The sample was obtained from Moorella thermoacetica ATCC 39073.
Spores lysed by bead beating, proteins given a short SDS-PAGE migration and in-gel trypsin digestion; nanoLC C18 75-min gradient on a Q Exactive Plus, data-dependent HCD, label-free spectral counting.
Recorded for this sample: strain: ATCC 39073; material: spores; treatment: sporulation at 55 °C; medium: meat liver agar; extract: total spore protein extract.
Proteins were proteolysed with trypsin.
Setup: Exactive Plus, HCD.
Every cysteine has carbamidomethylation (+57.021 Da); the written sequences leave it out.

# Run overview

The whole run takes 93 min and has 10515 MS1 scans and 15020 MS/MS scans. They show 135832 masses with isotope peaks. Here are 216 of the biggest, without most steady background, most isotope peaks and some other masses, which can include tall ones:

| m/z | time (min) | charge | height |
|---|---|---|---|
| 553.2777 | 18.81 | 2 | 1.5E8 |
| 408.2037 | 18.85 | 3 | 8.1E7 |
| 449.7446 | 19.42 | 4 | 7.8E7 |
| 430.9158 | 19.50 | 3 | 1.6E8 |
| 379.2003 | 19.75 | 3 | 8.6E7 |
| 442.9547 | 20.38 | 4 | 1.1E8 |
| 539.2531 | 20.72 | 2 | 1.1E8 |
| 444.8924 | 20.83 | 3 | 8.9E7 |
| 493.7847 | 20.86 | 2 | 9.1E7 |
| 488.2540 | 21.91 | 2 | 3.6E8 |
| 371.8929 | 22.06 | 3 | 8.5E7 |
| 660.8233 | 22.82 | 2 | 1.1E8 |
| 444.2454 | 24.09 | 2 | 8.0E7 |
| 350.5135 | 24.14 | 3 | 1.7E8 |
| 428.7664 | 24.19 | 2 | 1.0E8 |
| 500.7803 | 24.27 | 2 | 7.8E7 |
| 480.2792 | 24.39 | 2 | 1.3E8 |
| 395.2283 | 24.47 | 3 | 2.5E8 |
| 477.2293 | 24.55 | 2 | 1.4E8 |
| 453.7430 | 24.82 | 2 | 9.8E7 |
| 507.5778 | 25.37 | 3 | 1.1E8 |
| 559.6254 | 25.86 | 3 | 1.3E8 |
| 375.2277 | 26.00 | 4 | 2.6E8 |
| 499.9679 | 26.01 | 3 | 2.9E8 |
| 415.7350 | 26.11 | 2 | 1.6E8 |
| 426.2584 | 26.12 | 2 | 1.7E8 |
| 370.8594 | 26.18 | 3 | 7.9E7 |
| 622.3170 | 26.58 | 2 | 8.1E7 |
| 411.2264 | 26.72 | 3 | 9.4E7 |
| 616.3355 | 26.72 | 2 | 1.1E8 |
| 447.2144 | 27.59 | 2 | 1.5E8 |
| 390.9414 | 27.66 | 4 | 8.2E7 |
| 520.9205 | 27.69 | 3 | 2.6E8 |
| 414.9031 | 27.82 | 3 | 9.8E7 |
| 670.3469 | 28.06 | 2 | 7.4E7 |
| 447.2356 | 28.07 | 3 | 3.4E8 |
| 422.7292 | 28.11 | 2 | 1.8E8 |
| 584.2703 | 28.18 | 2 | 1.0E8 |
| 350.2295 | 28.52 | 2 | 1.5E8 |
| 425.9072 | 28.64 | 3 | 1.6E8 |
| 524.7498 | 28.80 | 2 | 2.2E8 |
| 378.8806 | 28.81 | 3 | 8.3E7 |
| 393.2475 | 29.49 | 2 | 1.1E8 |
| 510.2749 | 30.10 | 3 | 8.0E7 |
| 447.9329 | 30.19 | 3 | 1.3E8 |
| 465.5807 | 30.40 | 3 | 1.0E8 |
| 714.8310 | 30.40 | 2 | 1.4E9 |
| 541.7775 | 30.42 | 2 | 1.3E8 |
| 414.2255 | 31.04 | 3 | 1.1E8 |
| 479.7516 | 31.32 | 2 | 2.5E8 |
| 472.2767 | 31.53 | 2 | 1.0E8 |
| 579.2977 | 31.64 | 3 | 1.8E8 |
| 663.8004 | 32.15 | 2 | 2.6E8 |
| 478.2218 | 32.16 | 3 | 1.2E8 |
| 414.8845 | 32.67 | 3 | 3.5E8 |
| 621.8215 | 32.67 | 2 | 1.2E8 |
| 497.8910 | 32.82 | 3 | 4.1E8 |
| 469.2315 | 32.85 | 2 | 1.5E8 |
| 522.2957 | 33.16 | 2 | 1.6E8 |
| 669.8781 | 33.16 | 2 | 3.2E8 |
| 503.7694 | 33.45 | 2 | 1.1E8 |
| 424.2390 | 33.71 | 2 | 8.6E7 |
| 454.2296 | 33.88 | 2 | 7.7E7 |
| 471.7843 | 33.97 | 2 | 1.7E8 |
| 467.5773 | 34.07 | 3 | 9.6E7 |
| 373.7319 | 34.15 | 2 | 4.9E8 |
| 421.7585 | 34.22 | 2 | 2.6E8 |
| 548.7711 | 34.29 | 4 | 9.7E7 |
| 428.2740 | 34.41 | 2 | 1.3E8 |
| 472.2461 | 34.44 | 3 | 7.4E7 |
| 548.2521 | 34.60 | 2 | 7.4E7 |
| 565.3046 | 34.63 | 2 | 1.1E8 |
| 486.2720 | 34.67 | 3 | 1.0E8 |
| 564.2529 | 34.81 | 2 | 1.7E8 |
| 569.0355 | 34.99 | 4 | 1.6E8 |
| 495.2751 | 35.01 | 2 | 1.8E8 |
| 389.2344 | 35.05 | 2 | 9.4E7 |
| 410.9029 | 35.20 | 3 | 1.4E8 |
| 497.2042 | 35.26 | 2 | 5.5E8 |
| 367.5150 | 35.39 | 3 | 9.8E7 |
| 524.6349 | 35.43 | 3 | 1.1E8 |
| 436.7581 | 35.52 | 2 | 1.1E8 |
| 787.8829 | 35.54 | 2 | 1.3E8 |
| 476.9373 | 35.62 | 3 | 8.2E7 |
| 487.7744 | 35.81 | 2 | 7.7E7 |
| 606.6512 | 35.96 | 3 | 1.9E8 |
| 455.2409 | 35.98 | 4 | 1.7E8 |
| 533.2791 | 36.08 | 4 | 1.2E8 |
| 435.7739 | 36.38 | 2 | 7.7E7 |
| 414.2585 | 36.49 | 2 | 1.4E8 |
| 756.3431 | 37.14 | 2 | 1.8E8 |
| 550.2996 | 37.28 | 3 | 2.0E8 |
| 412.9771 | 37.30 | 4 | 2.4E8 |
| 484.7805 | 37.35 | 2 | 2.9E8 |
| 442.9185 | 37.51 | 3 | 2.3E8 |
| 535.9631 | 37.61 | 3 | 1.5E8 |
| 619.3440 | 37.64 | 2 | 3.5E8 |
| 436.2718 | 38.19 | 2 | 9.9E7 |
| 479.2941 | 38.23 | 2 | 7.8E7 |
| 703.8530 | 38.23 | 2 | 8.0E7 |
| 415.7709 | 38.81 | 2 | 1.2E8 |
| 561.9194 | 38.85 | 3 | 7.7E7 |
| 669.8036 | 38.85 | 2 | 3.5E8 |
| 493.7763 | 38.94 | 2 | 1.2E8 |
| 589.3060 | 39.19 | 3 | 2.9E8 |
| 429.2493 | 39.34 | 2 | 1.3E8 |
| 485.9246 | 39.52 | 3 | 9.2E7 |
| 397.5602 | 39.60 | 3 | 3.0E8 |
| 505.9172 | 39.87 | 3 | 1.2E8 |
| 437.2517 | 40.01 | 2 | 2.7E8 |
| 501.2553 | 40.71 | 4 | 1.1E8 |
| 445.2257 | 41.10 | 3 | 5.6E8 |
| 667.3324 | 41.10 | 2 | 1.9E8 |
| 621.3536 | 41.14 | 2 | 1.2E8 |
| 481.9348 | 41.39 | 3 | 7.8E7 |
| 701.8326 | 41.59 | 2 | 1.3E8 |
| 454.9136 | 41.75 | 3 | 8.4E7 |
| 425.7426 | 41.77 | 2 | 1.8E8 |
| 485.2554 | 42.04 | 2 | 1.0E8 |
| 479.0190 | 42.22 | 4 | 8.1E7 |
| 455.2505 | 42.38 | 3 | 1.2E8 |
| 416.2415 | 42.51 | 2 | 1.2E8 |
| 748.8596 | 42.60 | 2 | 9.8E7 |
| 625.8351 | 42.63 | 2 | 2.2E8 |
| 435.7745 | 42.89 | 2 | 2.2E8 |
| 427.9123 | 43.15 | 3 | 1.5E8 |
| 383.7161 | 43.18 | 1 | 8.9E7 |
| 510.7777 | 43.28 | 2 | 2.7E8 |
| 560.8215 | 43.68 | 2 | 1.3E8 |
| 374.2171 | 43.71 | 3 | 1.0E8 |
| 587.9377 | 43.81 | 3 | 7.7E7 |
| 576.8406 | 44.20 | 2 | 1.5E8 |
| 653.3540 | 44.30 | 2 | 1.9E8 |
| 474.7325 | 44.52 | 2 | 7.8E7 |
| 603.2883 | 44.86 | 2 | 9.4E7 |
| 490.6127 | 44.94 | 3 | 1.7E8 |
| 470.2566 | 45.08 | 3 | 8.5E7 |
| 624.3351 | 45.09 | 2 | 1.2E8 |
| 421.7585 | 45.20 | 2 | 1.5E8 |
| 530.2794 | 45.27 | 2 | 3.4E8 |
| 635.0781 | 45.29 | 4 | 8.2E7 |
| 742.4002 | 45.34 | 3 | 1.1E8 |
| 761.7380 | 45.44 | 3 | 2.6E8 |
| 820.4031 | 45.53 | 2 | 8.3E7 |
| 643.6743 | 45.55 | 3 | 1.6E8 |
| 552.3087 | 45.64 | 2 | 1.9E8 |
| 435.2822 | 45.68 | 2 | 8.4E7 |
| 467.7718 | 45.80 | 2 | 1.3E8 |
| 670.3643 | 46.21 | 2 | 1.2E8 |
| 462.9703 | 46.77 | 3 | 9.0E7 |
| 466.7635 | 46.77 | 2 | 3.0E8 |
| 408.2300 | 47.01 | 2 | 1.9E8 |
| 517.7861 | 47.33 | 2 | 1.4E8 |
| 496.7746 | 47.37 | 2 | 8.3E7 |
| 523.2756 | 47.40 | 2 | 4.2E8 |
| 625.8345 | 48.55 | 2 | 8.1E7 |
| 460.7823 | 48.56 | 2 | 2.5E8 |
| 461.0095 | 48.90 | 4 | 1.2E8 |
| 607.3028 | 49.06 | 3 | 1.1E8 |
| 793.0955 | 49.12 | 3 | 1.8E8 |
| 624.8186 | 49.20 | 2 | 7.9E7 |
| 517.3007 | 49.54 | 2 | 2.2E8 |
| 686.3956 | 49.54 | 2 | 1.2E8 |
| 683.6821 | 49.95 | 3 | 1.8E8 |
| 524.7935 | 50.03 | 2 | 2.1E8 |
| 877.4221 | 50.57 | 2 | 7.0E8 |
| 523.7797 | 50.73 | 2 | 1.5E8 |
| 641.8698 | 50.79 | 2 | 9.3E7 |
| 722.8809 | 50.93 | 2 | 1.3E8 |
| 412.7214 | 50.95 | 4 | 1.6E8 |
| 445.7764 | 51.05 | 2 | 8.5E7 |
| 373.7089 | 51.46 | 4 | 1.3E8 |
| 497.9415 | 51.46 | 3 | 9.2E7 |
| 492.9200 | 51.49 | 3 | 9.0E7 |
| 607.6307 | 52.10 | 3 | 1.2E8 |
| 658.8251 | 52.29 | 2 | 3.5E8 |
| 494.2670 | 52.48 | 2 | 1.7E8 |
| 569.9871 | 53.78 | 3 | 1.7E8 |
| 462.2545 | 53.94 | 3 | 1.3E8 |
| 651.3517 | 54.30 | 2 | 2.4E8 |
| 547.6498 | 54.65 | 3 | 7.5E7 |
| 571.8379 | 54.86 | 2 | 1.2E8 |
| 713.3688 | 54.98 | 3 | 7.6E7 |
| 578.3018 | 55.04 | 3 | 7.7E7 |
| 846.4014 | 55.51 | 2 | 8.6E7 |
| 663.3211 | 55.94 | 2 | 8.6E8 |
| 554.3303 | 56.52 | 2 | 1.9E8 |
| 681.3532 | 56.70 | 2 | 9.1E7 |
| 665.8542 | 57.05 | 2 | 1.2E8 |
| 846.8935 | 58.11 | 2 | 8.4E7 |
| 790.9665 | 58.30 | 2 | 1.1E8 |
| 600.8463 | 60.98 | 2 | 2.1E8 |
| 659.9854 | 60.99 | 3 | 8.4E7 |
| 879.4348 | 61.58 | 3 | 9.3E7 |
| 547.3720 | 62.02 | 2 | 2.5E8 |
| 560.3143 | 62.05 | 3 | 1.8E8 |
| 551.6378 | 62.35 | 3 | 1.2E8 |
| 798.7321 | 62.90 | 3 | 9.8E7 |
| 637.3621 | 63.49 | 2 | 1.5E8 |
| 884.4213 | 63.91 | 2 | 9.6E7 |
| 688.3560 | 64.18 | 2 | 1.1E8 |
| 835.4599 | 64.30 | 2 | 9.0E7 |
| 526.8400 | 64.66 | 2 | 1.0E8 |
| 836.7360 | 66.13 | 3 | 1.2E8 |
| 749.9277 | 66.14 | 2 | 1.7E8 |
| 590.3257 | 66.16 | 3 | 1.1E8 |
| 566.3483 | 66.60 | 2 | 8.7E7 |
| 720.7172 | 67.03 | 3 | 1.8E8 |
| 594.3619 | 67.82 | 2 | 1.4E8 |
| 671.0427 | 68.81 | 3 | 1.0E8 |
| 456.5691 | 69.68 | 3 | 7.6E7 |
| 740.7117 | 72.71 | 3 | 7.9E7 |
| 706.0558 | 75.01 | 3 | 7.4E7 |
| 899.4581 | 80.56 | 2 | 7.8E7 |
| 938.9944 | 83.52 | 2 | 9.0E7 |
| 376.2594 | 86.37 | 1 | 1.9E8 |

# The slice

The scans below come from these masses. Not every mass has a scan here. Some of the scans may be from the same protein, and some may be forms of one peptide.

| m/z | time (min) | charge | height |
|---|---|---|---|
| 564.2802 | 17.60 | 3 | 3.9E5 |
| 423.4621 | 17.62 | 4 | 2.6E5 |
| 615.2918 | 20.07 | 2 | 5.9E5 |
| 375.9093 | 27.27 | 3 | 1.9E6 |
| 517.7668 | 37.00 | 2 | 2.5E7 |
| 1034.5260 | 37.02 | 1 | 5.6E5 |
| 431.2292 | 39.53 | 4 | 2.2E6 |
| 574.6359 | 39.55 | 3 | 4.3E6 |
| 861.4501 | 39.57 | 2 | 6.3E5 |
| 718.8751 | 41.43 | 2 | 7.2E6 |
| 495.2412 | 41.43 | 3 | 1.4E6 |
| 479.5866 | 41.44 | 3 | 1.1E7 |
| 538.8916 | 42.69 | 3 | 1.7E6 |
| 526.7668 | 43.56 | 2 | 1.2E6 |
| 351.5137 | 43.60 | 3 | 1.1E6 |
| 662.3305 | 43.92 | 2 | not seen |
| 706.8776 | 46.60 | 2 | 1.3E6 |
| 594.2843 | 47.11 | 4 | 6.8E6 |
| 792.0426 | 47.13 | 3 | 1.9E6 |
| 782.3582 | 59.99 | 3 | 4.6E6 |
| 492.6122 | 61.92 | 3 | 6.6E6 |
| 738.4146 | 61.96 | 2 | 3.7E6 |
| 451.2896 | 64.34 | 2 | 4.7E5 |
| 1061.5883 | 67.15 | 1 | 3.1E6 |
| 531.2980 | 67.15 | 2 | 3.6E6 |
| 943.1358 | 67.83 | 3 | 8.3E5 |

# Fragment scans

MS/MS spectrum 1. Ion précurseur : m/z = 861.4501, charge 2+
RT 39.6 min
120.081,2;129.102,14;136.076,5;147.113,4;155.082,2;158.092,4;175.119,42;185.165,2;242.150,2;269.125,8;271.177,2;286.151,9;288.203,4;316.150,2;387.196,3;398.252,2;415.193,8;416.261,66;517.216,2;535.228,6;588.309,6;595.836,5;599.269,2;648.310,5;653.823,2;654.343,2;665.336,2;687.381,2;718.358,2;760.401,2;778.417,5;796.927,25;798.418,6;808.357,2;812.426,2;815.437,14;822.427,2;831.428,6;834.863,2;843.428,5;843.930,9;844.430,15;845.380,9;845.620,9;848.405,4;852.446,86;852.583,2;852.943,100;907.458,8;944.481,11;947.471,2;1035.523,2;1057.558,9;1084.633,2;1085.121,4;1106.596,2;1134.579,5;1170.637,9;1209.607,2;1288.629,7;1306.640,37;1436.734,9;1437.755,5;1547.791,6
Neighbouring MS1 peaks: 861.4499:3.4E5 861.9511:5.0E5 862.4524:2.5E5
Peak annotations:
mz,ion
158.092,y1-17
175.119,y1
242.150,int(QL)
269.125,b2-17
271.177,y2-17
286.151,b2
288.203,y2
387.196,a3
398.252,y3-18
415.193,b3
416.261,y3
535.228,b4-17
588.309,y5
648.310,b5-17
653.823,b11^2
665.336,b5
687.381,y6
760.401,b6-18
778.417,b6
796.927,y13^2
798.418,y7-17
815.437,y7
852.446,parent-18^2
852.943,parent-17^2
907.458,b7
944.481,y8
1035.523,b8
1057.558,y9
1106.596,a9
1134.579,b9
1170.637,y10
1288.629,b11-18
1306.640,b11
1436.734,y12
1547.791,b13
Putative peptide: EREHLIEQVGDQLR
Chance of being right: 0.99
Protein: Ketol-acid reductoisomerase (NADP(+)) (ilvC, Q2RIS6)

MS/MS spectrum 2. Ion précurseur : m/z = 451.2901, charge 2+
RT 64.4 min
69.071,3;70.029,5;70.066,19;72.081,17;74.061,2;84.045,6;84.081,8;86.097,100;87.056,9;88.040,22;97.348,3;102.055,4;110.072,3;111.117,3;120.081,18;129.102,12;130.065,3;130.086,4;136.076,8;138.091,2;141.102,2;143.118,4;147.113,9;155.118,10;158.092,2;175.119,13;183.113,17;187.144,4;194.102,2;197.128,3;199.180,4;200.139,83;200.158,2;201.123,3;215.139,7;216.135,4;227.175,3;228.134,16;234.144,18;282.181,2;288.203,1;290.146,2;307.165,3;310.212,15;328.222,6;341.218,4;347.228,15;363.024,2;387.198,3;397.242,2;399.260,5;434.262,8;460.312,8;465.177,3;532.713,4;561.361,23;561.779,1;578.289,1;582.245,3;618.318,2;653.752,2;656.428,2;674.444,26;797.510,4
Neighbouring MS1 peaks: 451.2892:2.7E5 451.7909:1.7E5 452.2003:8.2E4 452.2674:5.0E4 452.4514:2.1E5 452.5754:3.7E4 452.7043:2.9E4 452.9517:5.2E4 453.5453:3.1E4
Peak annotations:
mz,ion
74.061,imm T
84.081,imm K-17
86.097,imm L/I
87.056,a1
129.102,y1-18
130.086,y1-17
147.113,y1
183.113,int(LS-18)
187.144,int(LT-28)
197.128,int(LT-18)
199.180,int(LL-28)
200.139,a2
201.123,int(LS)
215.139,int(LT)
216.135,y2-18
227.175,int(LL)
228.134,b2
234.144,y2
310.212,int(LLT-18)
328.222,int(LLT)
341.218,b3
347.228,y3
460.312,y4
561.361,y5
656.428,y6-18
674.444,y6
Putative peptide: NLLTLLSK
Chance of being right: 0.99
Protein: Propionyl-CoA carboxylase carboxyltransferase subunit (Moth_1156, Q2RJB9)

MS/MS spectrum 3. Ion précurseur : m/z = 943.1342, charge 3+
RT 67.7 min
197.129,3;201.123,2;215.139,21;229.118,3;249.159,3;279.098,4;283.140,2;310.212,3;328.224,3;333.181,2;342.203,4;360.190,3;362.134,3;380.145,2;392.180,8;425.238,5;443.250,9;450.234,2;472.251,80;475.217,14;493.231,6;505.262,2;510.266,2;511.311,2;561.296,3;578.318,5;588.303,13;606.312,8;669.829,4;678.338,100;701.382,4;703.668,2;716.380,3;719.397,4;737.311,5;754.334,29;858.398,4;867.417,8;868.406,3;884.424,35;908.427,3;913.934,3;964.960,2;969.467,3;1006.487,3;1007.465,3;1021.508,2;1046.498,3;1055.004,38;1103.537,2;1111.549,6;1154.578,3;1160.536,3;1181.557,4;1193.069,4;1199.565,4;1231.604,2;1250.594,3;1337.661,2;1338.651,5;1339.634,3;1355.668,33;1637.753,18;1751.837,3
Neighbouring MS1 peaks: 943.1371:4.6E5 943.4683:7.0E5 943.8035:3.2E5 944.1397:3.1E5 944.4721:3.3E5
Peak annotations:
mz,ion
197.129,b2-18
201.123,int(LD-28)
215.139,b2
229.118,int(LD)
279.098,int(DY)
283.140,int(PAN)
310.212,b3-18
328.224,b3
342.203,int(LLD)
392.180,int(LDY)
425.238,b4-18
443.250,b4
472.251,y4
505.262,int(LLDY)
510.266,int(PANNL)
578.318,a5
588.303,b5-18
606.312,b5
669.829,y12-17^2
678.338,y12^2
701.382,b6-18
719.397,b6
858.398,y8
913.934,y16^2
1046.498,y19-17^2
1055.004,y19^2
1111.549,y20^2
1193.069,y21^2
1250.594,y22^2
1337.661,y12-18
1338.651,y12-17
1355.668,y12
Putative peptide: TLLDYLPANNLEDPPFRPSSDPAER
Chance of being right: 0.90
Protein: Propionyl-CoA carboxylase carboxyltransferase subunit (Moth_1156, Q2RJB9)

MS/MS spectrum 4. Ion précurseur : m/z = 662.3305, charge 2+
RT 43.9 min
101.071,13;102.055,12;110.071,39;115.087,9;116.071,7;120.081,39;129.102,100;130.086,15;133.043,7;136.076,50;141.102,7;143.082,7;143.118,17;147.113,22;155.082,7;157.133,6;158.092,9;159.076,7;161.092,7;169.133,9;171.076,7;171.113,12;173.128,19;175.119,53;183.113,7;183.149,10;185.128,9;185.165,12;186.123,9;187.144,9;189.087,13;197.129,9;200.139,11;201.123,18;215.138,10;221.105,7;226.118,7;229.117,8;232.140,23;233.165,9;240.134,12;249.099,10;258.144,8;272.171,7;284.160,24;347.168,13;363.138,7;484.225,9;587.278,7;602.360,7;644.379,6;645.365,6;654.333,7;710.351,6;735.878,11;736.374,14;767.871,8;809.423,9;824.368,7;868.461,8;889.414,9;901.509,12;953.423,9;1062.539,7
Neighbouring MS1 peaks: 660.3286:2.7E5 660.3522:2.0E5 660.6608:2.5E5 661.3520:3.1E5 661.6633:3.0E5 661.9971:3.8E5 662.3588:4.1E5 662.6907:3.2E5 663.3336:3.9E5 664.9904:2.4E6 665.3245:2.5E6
Peak annotations: none made
Putative peptide: not identified

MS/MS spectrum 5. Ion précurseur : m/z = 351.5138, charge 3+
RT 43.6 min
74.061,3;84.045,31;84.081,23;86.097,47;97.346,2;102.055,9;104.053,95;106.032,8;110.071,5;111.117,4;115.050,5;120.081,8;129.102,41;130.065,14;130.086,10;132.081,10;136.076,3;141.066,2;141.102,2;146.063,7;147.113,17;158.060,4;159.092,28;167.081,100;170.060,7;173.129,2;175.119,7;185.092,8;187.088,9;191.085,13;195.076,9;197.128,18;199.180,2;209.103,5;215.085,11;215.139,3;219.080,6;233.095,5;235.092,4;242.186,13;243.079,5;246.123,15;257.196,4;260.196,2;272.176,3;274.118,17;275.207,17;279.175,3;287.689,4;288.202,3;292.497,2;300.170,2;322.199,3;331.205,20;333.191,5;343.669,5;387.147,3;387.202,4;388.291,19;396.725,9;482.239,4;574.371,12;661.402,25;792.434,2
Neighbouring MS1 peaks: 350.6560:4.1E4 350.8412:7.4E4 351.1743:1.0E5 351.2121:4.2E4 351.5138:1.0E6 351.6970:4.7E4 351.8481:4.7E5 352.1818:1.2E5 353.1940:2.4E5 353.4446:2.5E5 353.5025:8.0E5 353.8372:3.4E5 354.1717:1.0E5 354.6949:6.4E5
Peak annotations:
mz,ion
74.061,y1^2
84.045,imm E-18
84.081,imm K-17
86.097,imm L/I
102.055,a1
104.053,imm M
129.102,y1-18
130.086,y1-17
147.113,y1
159.092,imm W
191.085,int(MS-28)
219.080,int(MS)
233.095,a2
242.186,int(LK)
243.079,b2-18
246.123,int(SW-28)
257.196,y2-18
272.176,int(WL-28)
274.118,int(SW)
275.207,y2
279.175,y4-17^2
287.689,y4^2
300.170,int(WL)
322.199,y5-18^2
331.205,y5^2
387.202,int(SWL)
388.291,y3
396.725,y6^2
574.371,y4
661.402,y5
Putative peptide: EMMSWLKK
Chance of being right: 0.99
Protein: Ketol-acid reductoisomerase (NADP(+)) (ilvC, Q2RIS6)

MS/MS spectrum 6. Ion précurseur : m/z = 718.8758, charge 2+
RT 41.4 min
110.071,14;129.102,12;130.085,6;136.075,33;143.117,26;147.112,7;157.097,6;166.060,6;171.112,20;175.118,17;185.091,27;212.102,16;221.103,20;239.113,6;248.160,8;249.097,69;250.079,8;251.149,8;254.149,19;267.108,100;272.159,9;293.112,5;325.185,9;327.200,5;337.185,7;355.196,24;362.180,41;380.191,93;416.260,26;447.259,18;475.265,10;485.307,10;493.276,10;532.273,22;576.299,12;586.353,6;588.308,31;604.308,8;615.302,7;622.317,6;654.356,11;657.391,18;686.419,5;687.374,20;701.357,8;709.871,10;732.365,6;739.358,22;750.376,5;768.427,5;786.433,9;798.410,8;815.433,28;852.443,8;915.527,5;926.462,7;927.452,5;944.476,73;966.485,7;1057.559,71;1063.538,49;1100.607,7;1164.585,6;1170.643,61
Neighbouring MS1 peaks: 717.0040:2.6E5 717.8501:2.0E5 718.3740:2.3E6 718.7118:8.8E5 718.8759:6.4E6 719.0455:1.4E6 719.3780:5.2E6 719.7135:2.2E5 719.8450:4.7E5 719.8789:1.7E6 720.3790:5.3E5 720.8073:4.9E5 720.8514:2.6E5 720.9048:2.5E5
Relative to scan 1, the neutral mass is about 285.15 Da lighter. Shared peaks include that scan's y1, y3, y5, y6, y7, y8, y9 and y10. Moved by the same mass, divided by the ion's charge: scan 1's b5 to 380.191 (b3 here), b6 to 493.276 (b4 here), b7 to 622.317 (b5 here), b8 to 750.376 (b6 here), y13^2 to 654.356 (y11^2 here).
Peak annotations:
mz,ion
110.071,imm H
129.102,int(VG-28)
157.097,int(VG)
175.118,y1
239.113,a2
249.097,b2-18
251.149,int(HL)
267.108,b2
362.180,b3-18
380.191,b3
416.260,y3
475.265,b4-18
493.276,b4
588.308,y5
604.308,b5-18
622.317,b5
654.356,y11^2
687.374,y6
709.871,parent-18^2
732.365,b6-18
750.376,b6
798.410,y7-17
815.433,y7
926.462,y8-18
927.452,y8-17
944.476,y8
1057.559,y9
1170.643,y10
Putative peptide: EHLIEQVGDQLR
Chance of being right: 0.99
Protein: Ketol-acid reductoisomerase (NADP(+)) (ilvC, Q2RIS6)

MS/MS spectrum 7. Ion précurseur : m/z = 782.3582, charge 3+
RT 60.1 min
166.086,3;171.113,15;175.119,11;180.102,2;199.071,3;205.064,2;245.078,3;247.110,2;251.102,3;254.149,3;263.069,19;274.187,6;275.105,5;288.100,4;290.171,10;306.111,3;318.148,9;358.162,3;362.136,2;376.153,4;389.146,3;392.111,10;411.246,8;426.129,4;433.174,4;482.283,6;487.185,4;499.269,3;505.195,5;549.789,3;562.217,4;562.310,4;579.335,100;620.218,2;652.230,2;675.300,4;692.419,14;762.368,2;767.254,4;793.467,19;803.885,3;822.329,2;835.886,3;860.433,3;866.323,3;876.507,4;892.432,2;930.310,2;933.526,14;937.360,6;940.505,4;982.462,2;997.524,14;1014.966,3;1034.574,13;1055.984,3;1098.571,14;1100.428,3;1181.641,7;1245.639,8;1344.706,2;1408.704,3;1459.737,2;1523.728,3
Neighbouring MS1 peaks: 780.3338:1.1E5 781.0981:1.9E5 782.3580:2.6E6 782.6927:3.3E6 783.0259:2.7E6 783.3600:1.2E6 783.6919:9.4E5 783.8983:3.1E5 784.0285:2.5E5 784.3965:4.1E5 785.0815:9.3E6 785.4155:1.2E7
Peak annotations: none made
Putative peptide: unknown

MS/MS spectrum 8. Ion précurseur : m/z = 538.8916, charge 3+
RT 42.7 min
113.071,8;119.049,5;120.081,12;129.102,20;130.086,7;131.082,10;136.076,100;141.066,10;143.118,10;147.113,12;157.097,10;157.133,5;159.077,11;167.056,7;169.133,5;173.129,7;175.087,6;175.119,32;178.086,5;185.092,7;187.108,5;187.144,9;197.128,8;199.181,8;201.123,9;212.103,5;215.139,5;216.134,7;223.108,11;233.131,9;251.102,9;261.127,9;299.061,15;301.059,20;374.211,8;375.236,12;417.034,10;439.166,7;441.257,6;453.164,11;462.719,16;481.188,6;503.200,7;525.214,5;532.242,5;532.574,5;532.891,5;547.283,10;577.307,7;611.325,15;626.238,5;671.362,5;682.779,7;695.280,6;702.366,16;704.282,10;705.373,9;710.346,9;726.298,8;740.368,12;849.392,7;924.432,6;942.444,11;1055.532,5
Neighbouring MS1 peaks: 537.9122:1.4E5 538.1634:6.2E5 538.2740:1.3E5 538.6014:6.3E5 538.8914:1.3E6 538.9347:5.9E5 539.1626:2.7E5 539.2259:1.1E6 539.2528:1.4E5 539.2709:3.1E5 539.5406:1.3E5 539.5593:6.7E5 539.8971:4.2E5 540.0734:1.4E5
Peak annotations:
mz,ion
136.076,imm Y
175.119,y1
223.108,a2
251.102,b2
375.236,y3
439.166,y7^2
525.214,y9^2
532.891,parent-18^3
547.283,y5
626.238,y11^2
682.779,y12^2
710.346,y6
726.298,y13^2
Putative peptide: YSISDTAEYGDVTR plus a calcium ion in place of two protons (+37.947 Da), site not determined
Chance of being right: 0.90
Protein: Ketol-acid reductoisomerase (NADP(+)) (ilvC, Q2RIS6)

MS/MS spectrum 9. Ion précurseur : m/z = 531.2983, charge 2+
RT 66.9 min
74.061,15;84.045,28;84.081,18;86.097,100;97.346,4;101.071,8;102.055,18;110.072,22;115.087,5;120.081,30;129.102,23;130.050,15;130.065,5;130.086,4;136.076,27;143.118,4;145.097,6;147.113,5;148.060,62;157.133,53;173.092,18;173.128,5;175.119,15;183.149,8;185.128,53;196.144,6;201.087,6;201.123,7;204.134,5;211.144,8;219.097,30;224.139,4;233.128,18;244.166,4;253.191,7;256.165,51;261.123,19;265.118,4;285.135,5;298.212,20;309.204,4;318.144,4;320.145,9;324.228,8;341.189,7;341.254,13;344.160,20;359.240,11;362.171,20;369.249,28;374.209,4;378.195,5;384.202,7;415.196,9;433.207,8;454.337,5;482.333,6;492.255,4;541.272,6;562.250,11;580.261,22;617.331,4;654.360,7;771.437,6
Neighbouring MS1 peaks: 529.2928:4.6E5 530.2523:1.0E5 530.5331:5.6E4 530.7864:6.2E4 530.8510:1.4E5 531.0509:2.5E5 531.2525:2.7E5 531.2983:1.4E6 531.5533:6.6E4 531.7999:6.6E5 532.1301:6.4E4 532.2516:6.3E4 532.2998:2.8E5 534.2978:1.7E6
Peak annotations:
mz,ion
74.061,imm T
84.045,imm E-18
86.097,imm L/I
102.055,imm E
130.050,y1-18
136.076,imm Y
145.097,int(TA-28)
148.060,y1
157.133,a2
173.092,int(TA)
183.149,int(LP-28)
185.128,b2
201.087,y2-18
211.144,int(LP)
219.097,y2
233.128,int(PY-28)
256.165,b3
261.123,int(PY)
265.118,int(YT)
298.212,int(LAL)
320.145,y3
324.228,int(LLP)
341.254,a4
344.160,int(PYT-18)
362.171,int(PYT)
369.249,b4
374.209,int(LPY)
433.207,int(PYTA)
454.337,a5
482.333,b5
562.250,y5-18
580.261,y5
Putative peptide: ALALLPYTAE
Chance of being right: 0.99
Protein: Small ribosomal subunit protein bS18 (rpsR, Q2RM70)

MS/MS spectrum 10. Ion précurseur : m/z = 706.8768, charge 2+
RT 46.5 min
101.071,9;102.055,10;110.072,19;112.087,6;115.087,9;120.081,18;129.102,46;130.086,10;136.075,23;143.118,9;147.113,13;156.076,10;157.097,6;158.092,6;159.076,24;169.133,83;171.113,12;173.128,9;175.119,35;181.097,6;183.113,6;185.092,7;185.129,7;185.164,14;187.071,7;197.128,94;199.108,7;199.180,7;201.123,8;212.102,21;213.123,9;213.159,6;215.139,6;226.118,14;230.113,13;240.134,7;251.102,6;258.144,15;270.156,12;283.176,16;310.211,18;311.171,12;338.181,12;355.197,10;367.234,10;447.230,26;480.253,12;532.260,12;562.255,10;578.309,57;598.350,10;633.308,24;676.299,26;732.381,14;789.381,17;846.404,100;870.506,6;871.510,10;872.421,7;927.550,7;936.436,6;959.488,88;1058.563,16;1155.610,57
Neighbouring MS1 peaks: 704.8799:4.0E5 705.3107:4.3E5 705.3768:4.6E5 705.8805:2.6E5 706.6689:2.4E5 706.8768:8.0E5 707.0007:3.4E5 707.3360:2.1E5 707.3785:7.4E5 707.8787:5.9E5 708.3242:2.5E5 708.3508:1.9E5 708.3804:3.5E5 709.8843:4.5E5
Peak annotations:
mz,ion
112.087,imm R-17
129.102,int(GV-28)
143.118,int(IG-28)
157.097,int(GV)
158.092,y1-17
159.076,b2
169.133,int(VP-28)
171.113,int(IG)
175.119,y1
185.164,int(VI-28)
197.128,int(VP)
213.159,int(VI)
240.134,b3-18
258.144,b3
310.211,int(PVI)
355.197,b4
367.234,int(PVIG)
447.230,y5
562.255,y6
578.309,y12^2
676.299,y7
789.381,y8
846.404,y9
959.488,y10
1058.563,y11
1155.610,y12
Putative peptide: TGVPVIGLNDSGGAR
Chance of being right: 0.99
Protein: Propionyl-CoA carboxylase carboxyltransferase subunit (Moth_1156, Q2RJB9)

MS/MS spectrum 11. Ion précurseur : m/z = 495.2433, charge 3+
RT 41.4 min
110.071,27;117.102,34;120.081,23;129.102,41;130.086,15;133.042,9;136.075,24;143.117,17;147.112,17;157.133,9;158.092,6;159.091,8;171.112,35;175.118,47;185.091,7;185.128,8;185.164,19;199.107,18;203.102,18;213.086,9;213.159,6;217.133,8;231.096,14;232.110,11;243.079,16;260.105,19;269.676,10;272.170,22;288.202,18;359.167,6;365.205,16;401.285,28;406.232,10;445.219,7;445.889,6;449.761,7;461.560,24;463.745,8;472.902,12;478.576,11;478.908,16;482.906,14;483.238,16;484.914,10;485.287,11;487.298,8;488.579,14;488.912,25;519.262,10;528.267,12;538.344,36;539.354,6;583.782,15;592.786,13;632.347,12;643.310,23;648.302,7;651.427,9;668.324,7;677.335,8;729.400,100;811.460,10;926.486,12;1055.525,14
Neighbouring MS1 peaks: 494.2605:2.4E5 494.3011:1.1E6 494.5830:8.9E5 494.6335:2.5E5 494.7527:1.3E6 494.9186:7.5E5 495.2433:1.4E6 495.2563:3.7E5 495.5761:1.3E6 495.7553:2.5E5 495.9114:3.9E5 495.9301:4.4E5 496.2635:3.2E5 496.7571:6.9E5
Peak annotations:
mz,ion
110.071,imm H
133.042,imm C(cam)
158.092,y1-17
171.112,a2
175.118,y1
199.107,b2
269.676,y4^2
288.202,y2
401.285,y3
406.232,y6^2
461.560,y11^3
463.745,y7^2
519.262,y8-18^2
528.267,y8^2
538.344,y4
583.782,y9-18^2
592.786,y9^2
643.310,y10^2
651.427,y5
811.460,y6
926.486,y7
1055.525,y8
Putative peptide: TPTEEDCLHLIR
Chance of being right: 0.99
Protein: Propionyl-CoA carboxylase carboxyltransferase subunit (Moth_1156, Q2RJB9)

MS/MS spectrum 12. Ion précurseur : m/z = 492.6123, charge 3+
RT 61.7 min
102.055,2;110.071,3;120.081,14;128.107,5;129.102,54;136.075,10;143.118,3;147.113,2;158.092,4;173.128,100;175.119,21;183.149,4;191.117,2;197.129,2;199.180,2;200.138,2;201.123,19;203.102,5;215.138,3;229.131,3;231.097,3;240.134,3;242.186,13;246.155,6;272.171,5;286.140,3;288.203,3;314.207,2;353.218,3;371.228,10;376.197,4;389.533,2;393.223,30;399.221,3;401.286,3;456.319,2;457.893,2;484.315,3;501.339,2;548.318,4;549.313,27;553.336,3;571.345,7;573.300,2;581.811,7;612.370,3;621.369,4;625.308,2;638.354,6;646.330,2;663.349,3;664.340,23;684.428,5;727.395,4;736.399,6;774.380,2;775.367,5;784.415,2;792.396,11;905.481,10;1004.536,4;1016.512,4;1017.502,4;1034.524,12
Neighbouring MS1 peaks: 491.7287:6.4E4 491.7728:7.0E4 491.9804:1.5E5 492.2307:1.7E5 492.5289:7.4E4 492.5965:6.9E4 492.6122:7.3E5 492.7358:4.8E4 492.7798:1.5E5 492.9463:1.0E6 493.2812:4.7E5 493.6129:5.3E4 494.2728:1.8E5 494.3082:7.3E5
Peak annotations:
mz,ion
102.055,imm E
120.081,imm F
158.092,y1-17
173.128,a2
175.119,y1
201.123,b2
229.131,y2-17
242.186,int(LK)
246.155,y2
314.207,b3
353.218,int(LKE-18)
371.228,int(LKE)
376.197,y3-17
393.223,y3
484.315,int(ILKE)
549.313,y5
553.336,b5-18
571.345,b5
573.300,y10-17^2
581.811,y10^2
638.354,y11^2
646.330,y6-18
664.340,y6
684.428,b6
775.367,y7-17
792.396,y7
905.481,y8
1016.512,y9-18
1017.502,y9-17
1034.524,y9
Putative peptide: SILKEIQDGVFAR
Chance of being right: 0.99
Protein: Ketol-acid reductoisomerase (NADP(+)) (ilvC, Q2RIS6)

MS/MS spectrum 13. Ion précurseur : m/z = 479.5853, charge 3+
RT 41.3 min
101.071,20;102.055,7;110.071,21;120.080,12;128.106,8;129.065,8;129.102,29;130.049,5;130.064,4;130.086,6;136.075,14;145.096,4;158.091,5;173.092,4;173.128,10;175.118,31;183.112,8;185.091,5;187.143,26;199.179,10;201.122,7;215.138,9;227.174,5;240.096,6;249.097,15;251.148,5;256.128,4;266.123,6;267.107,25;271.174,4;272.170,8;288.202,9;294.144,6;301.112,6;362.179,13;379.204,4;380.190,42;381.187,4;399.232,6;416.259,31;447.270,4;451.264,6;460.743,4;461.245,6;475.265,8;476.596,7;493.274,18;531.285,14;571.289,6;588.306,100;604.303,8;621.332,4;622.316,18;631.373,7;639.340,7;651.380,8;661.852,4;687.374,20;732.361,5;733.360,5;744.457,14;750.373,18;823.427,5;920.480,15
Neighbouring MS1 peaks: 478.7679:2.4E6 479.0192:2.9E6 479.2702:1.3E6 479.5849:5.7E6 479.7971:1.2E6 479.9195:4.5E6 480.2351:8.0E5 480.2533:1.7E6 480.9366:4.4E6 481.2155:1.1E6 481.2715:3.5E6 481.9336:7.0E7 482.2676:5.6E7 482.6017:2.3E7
Same neutral mass as scan 6, in a different charge state and at about the same time. Shared peaks include scan 6's b3, b4, b5, b6, y1, y3, y5 and y6.
Peak annotations:
mz,ion
101.071,imm Q
102.055,a1
110.071,imm H
158.091,y1-17
175.118,y1
199.179,int(LI-28)
227.174,int(LI)
249.097,b2-18
251.148,int(HL)
267.107,b2
271.174,y2-17
288.202,y2
301.112,int(GDQ)
362.179,b3-18
380.190,b3
399.232,y3-17
416.259,y3
475.265,b4-18
493.274,b4
531.285,y4
588.306,y5
604.303,b5-18
622.316,b5
687.374,y6
732.361,b6-18
750.373,b6
Putative peptide: EHLIEQVGDQLR
Chance of being right: 0.90
Protein: Ketol-acid reductoisomerase (NADP(+)) (ilvC, Q2RIS6)

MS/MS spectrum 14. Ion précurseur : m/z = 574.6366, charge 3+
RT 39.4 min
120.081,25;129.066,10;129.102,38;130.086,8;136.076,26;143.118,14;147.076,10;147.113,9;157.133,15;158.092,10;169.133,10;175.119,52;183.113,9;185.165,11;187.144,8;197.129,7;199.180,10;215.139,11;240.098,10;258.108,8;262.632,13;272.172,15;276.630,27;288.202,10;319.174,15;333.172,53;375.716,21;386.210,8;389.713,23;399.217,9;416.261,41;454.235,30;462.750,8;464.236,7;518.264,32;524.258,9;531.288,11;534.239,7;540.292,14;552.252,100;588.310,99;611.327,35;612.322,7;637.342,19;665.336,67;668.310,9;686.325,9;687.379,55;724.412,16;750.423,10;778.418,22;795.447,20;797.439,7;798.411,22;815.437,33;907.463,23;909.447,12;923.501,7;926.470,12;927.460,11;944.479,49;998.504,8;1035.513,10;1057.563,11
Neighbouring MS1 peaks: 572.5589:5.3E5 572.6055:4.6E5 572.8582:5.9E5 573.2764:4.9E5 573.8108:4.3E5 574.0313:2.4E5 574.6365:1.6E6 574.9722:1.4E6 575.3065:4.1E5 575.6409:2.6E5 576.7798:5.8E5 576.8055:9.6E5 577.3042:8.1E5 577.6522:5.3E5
Same neutral mass as scan 1, in a different charge state and at about the same time. Shared peaks include that scan's y1, y2, y3, y5, y6, y7, y8 and y9.
Peak annotations:
mz,ion
158.092,y1-17
175.119,y1
240.098,int(EQ-18)
258.108,int(EQ)
276.630,b4^2
288.202,y2
333.172,b5^2
389.713,b6^2
399.217,y7-18^2
416.261,y3
454.235,b7^2
518.264,b8^2
524.258,a4
531.288,y4
534.239,b4-18
552.252,b4
588.310,y5
637.342,a5
665.336,b5
687.379,y6
750.423,a6
778.418,b6
798.411,y7-17
815.437,y7
907.463,b7
926.470,y8-18
927.460,y8-17
944.479,y8
1035.513,b8
1057.563,y9
Putative peptide: EREHLIEQVGDQLR
Chance of being right: 0.99
Protein: Ketol-acid reductoisomerase (NADP(+)) (ilvC, Q2RIS6)

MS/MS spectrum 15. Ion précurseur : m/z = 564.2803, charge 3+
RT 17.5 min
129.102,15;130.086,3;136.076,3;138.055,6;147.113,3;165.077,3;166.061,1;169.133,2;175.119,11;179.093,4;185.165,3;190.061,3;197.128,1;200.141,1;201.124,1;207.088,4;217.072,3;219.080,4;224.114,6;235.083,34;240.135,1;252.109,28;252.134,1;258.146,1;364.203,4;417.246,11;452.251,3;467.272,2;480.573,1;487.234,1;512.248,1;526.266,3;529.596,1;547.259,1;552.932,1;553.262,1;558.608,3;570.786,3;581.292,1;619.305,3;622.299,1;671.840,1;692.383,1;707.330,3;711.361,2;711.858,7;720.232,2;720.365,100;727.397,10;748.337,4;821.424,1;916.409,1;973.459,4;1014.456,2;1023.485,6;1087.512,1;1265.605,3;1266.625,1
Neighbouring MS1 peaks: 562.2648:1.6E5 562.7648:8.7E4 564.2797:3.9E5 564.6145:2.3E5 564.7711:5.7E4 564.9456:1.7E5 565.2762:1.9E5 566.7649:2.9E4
Peak annotations:
mz,ion
169.133,int(PV-28)
175.119,y1
197.128,int(PV)
224.114,a2
235.083,b2-17
252.109,b2
417.246,y3
467.272,int(PVRN)
487.234,y8^2
526.266,y13^3
558.608,parent-17^3
619.305,y5
622.299,y10^2
671.840,y11^2
692.383,int(PVRNPQ)
711.361,y12-18^2
711.858,y12-17^2
720.365,y12^2
973.459,y8
Putative peptide: NHPVRNPQESDLER
Chance of being right: 0.99
Protein: GerA spore germination protein (Moth_1373, Q2RIQ3)

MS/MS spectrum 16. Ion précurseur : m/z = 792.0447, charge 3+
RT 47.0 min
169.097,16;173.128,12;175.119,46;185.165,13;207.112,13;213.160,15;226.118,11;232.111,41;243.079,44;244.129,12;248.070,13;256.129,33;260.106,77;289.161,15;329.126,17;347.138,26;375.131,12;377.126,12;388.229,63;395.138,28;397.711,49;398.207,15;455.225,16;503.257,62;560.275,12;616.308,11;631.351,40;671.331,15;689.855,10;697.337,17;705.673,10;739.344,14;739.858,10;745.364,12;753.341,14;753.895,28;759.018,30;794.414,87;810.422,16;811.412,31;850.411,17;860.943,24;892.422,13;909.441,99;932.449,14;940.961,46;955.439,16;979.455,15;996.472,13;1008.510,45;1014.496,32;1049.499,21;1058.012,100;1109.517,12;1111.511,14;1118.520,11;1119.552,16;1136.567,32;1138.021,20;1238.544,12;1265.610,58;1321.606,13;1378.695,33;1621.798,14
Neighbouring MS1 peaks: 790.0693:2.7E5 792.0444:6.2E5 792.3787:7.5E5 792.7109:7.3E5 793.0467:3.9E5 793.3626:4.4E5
Peak annotations:
mz,ion
175.119,y1
232.111,a2
244.129,int(DK)
248.070,int(CS)
260.106,b2
289.161,y2
329.126,b3-18
347.138,b3
375.131,int(CVD)
377.126,int(CSF-18)
388.229,y3
395.138,int(CSF)
397.711,y6^2
455.225,y7^2
503.257,y4
560.275,y9-17^2
631.351,y5
689.855,y11^2
705.673,y17^3
753.895,y12^2
759.018,y18^3
794.414,y6
811.412,y13^2
860.943,y14^2
892.422,y7-17
909.441,y7
932.449,y15-17^2
940.961,y15^2
1008.510,y8
1014.496,y16^2
1049.499,y17-17^2
1058.012,y17^2
1109.517,b9
1136.567,y9
1138.021,y18^2
1238.544,b10
1265.610,y10
1378.695,y11
Putative peptide: VCSFCVDKIEQVDYKDVNR
Chance of being right: 0.99
Protein: Small ribosomal subunit protein bS18 (rpsR, Q2RM70)

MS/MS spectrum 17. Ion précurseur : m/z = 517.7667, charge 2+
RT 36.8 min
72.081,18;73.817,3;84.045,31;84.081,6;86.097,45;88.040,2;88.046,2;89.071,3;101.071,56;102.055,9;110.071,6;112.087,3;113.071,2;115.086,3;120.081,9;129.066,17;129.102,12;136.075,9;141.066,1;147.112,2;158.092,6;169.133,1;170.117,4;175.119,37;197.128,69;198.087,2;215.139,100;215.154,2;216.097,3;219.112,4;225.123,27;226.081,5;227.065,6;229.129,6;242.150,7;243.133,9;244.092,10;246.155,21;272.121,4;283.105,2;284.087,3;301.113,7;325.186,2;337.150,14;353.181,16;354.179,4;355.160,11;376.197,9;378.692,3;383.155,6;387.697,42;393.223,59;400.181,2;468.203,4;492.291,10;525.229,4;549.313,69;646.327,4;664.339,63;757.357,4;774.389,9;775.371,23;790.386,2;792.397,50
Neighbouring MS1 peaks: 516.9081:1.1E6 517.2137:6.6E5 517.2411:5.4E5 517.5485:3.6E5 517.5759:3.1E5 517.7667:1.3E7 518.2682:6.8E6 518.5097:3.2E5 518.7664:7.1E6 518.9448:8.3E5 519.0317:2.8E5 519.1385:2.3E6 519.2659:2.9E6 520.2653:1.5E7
Relative to scan 12, the neutral mass is about 441.30 Da lighter. Shared peaks include scan 12's y1, y2, y3, y5, y6 and y7. Moved by the same mass: scan 12's b6 to 243.133 (b2 here).
Peak annotations:
mz,ion
72.081,imm V
84.045,imm E-18
86.097,imm L/I
88.040,imm D
101.071,imm Q
102.055,a1
112.087,imm R-17
120.081,imm F
158.092,y1-17
175.119,y1
215.139,a2
216.097,int(QD-28)
219.112,int(FA)
225.123,b2-18
229.129,y2-17
242.150,int(IQ)
243.133,b2
244.092,int(QD)
246.155,y2
272.121,int(DGV)
301.113,int(QDG)
353.181,b3-18
376.197,y3-17
387.697,y7-18^2
393.223,y3
400.181,int(QDGV)
468.203,b4-18
492.291,y4
525.229,b5-18
549.313,y5
646.327,y6-18
664.339,y6
774.389,y7-18
775.371,y7-17
792.397,y7
Putative peptide: EIQDGVFAR
Chance of being right: 0.99
Protein: Ketol-acid reductoisomerase (NADP(+)) (ilvC, Q2RIS6)

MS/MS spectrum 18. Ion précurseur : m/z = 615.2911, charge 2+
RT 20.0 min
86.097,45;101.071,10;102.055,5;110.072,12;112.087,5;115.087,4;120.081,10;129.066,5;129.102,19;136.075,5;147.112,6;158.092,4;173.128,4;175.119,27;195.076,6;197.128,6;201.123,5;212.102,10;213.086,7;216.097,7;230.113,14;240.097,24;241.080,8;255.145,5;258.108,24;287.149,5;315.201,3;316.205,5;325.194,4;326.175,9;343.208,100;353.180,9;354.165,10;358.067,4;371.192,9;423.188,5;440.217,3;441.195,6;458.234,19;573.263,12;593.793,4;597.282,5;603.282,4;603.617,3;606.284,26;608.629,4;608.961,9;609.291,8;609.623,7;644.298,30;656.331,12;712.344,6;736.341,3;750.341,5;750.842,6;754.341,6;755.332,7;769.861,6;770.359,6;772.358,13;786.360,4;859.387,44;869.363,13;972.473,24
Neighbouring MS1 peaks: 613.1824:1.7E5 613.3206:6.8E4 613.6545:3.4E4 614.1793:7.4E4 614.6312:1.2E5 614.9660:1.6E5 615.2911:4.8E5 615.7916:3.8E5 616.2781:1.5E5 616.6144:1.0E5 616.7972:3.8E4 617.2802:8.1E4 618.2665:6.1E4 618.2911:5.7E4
Peak annotations:
mz,ion
86.097,imm L/I
101.071,a1
102.055,imm E
112.087,imm R-17
158.092,y1-17
173.128,int(IS-28)
175.119,y1
201.123,int(IS)
213.086,int(DP)
216.097,int(SQ)
230.113,a2
240.097,b2-18
241.080,b2-17
258.108,b2
343.208,y3
353.180,b3-18
354.165,b3-17
371.192,b3
440.217,b4-18
441.195,b4-17
573.263,y5
606.284,parent-18^2
644.298,y6
754.341,b7-18
859.387,y8
869.363,b8-18
972.473,y9
Putative peptide: QEISQADDPAR
Chance of being right: 0.99
Protein: Propionyl-CoA carboxylase carboxyltransferase subunit (Moth_1156, Q2RJB9)

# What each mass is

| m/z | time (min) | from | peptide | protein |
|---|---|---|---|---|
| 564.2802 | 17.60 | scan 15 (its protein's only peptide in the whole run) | NHPVRNPQESDLER | GerA spore germination protein (Q2RIQ3) (rests on one peptide) |
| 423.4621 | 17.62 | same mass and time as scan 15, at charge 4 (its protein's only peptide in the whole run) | NHPVRNPQESDLER | GerA spore germination protein (Q2RIQ3) (rests on one peptide) |
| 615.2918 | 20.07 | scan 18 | QEISQADDPAR | Propionyl-CoA carboxylase carboxyltransferase subunit (Q2RJB9) |
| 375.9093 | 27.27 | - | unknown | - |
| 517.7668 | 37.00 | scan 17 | EIQDGVFAR | ilvC |
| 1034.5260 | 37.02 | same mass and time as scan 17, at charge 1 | EIQDGVFAR | ilvC |
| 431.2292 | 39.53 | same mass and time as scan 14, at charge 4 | EREHLIEQVGDQLR | ilvC |
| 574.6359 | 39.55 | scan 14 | EREHLIEQVGDQLR | ilvC |
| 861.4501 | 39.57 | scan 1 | EREHLIEQVGDQLR | ilvC |
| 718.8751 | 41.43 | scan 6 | EHLIEQVGDQLR | ilvC |
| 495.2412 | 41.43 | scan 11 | TPTEEDCLHLIR | Propionyl-CoA carboxylase carboxyltransferase subunit (Q2RJB9) |
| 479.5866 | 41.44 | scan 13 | EHLIEQVGDQLR | ilvC |
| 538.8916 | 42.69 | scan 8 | YSISDTAEYGDVTR with a calcium ion in place of two protons (+37.947 Da) (unlocalised) | ilvC |
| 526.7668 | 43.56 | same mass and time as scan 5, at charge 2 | EMMSWLKK | ilvC |
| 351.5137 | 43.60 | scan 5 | EMMSWLKK | ilvC |
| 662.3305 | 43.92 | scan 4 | unknown | - |
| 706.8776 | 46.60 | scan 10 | TGVPVIGLNDSGGAR | Propionyl-CoA carboxylase carboxyltransferase subunit (Q2RJB9) |
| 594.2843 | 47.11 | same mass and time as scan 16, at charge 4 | VCSFCVDKIEQVDYKDVNR | rpsR |
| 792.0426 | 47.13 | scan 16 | VCSFCVDKIEQVDYKDVNR | rpsR |
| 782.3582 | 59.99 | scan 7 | unknown | - |
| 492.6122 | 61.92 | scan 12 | SILKEIQDGVFAR | ilvC |
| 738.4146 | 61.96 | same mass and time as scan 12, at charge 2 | SILKEIQDGVFAR | ilvC |
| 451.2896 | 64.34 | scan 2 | NLLTLLSK | Propionyl-CoA carboxylase carboxyltransferase subunit (Q2RJB9) |
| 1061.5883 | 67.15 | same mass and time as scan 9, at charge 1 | ALALLPYTAE | rpsR |
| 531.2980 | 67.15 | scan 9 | ALALLPYTAE | rpsR |
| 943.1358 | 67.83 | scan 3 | TLLDYLPANNLEDPPFRPSSDPAER | Propionyl-CoA carboxylase carboxyltransferase subunit (Q2RJB9) |

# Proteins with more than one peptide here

- Scans 1, 5, 6, 8, 12, 13, 14 and 17: 6 peptides of Ketol-acid reductoisomerase (NADP(+)) (ilvC, Q2RIS6). These scans cover residues 249-262, 277-289 and 309-330 of its 330 residues.
- Scans 2, 3, 10, 11 and 18: 5 peptides of Propionyl-CoA carboxylase carboxyltransferase subunit (Moth_1156, Q2RJB9). These scans cover residues 121-135, 231-267, 445-455 and 496-503 of its 517 residues.
- Scans 9 and 16: 2 peptides of Small ribosomal subunit protein bS18 (rpsR, Q2RM70). These scans cover residues 12-30 and 66-75 of its 75 residues.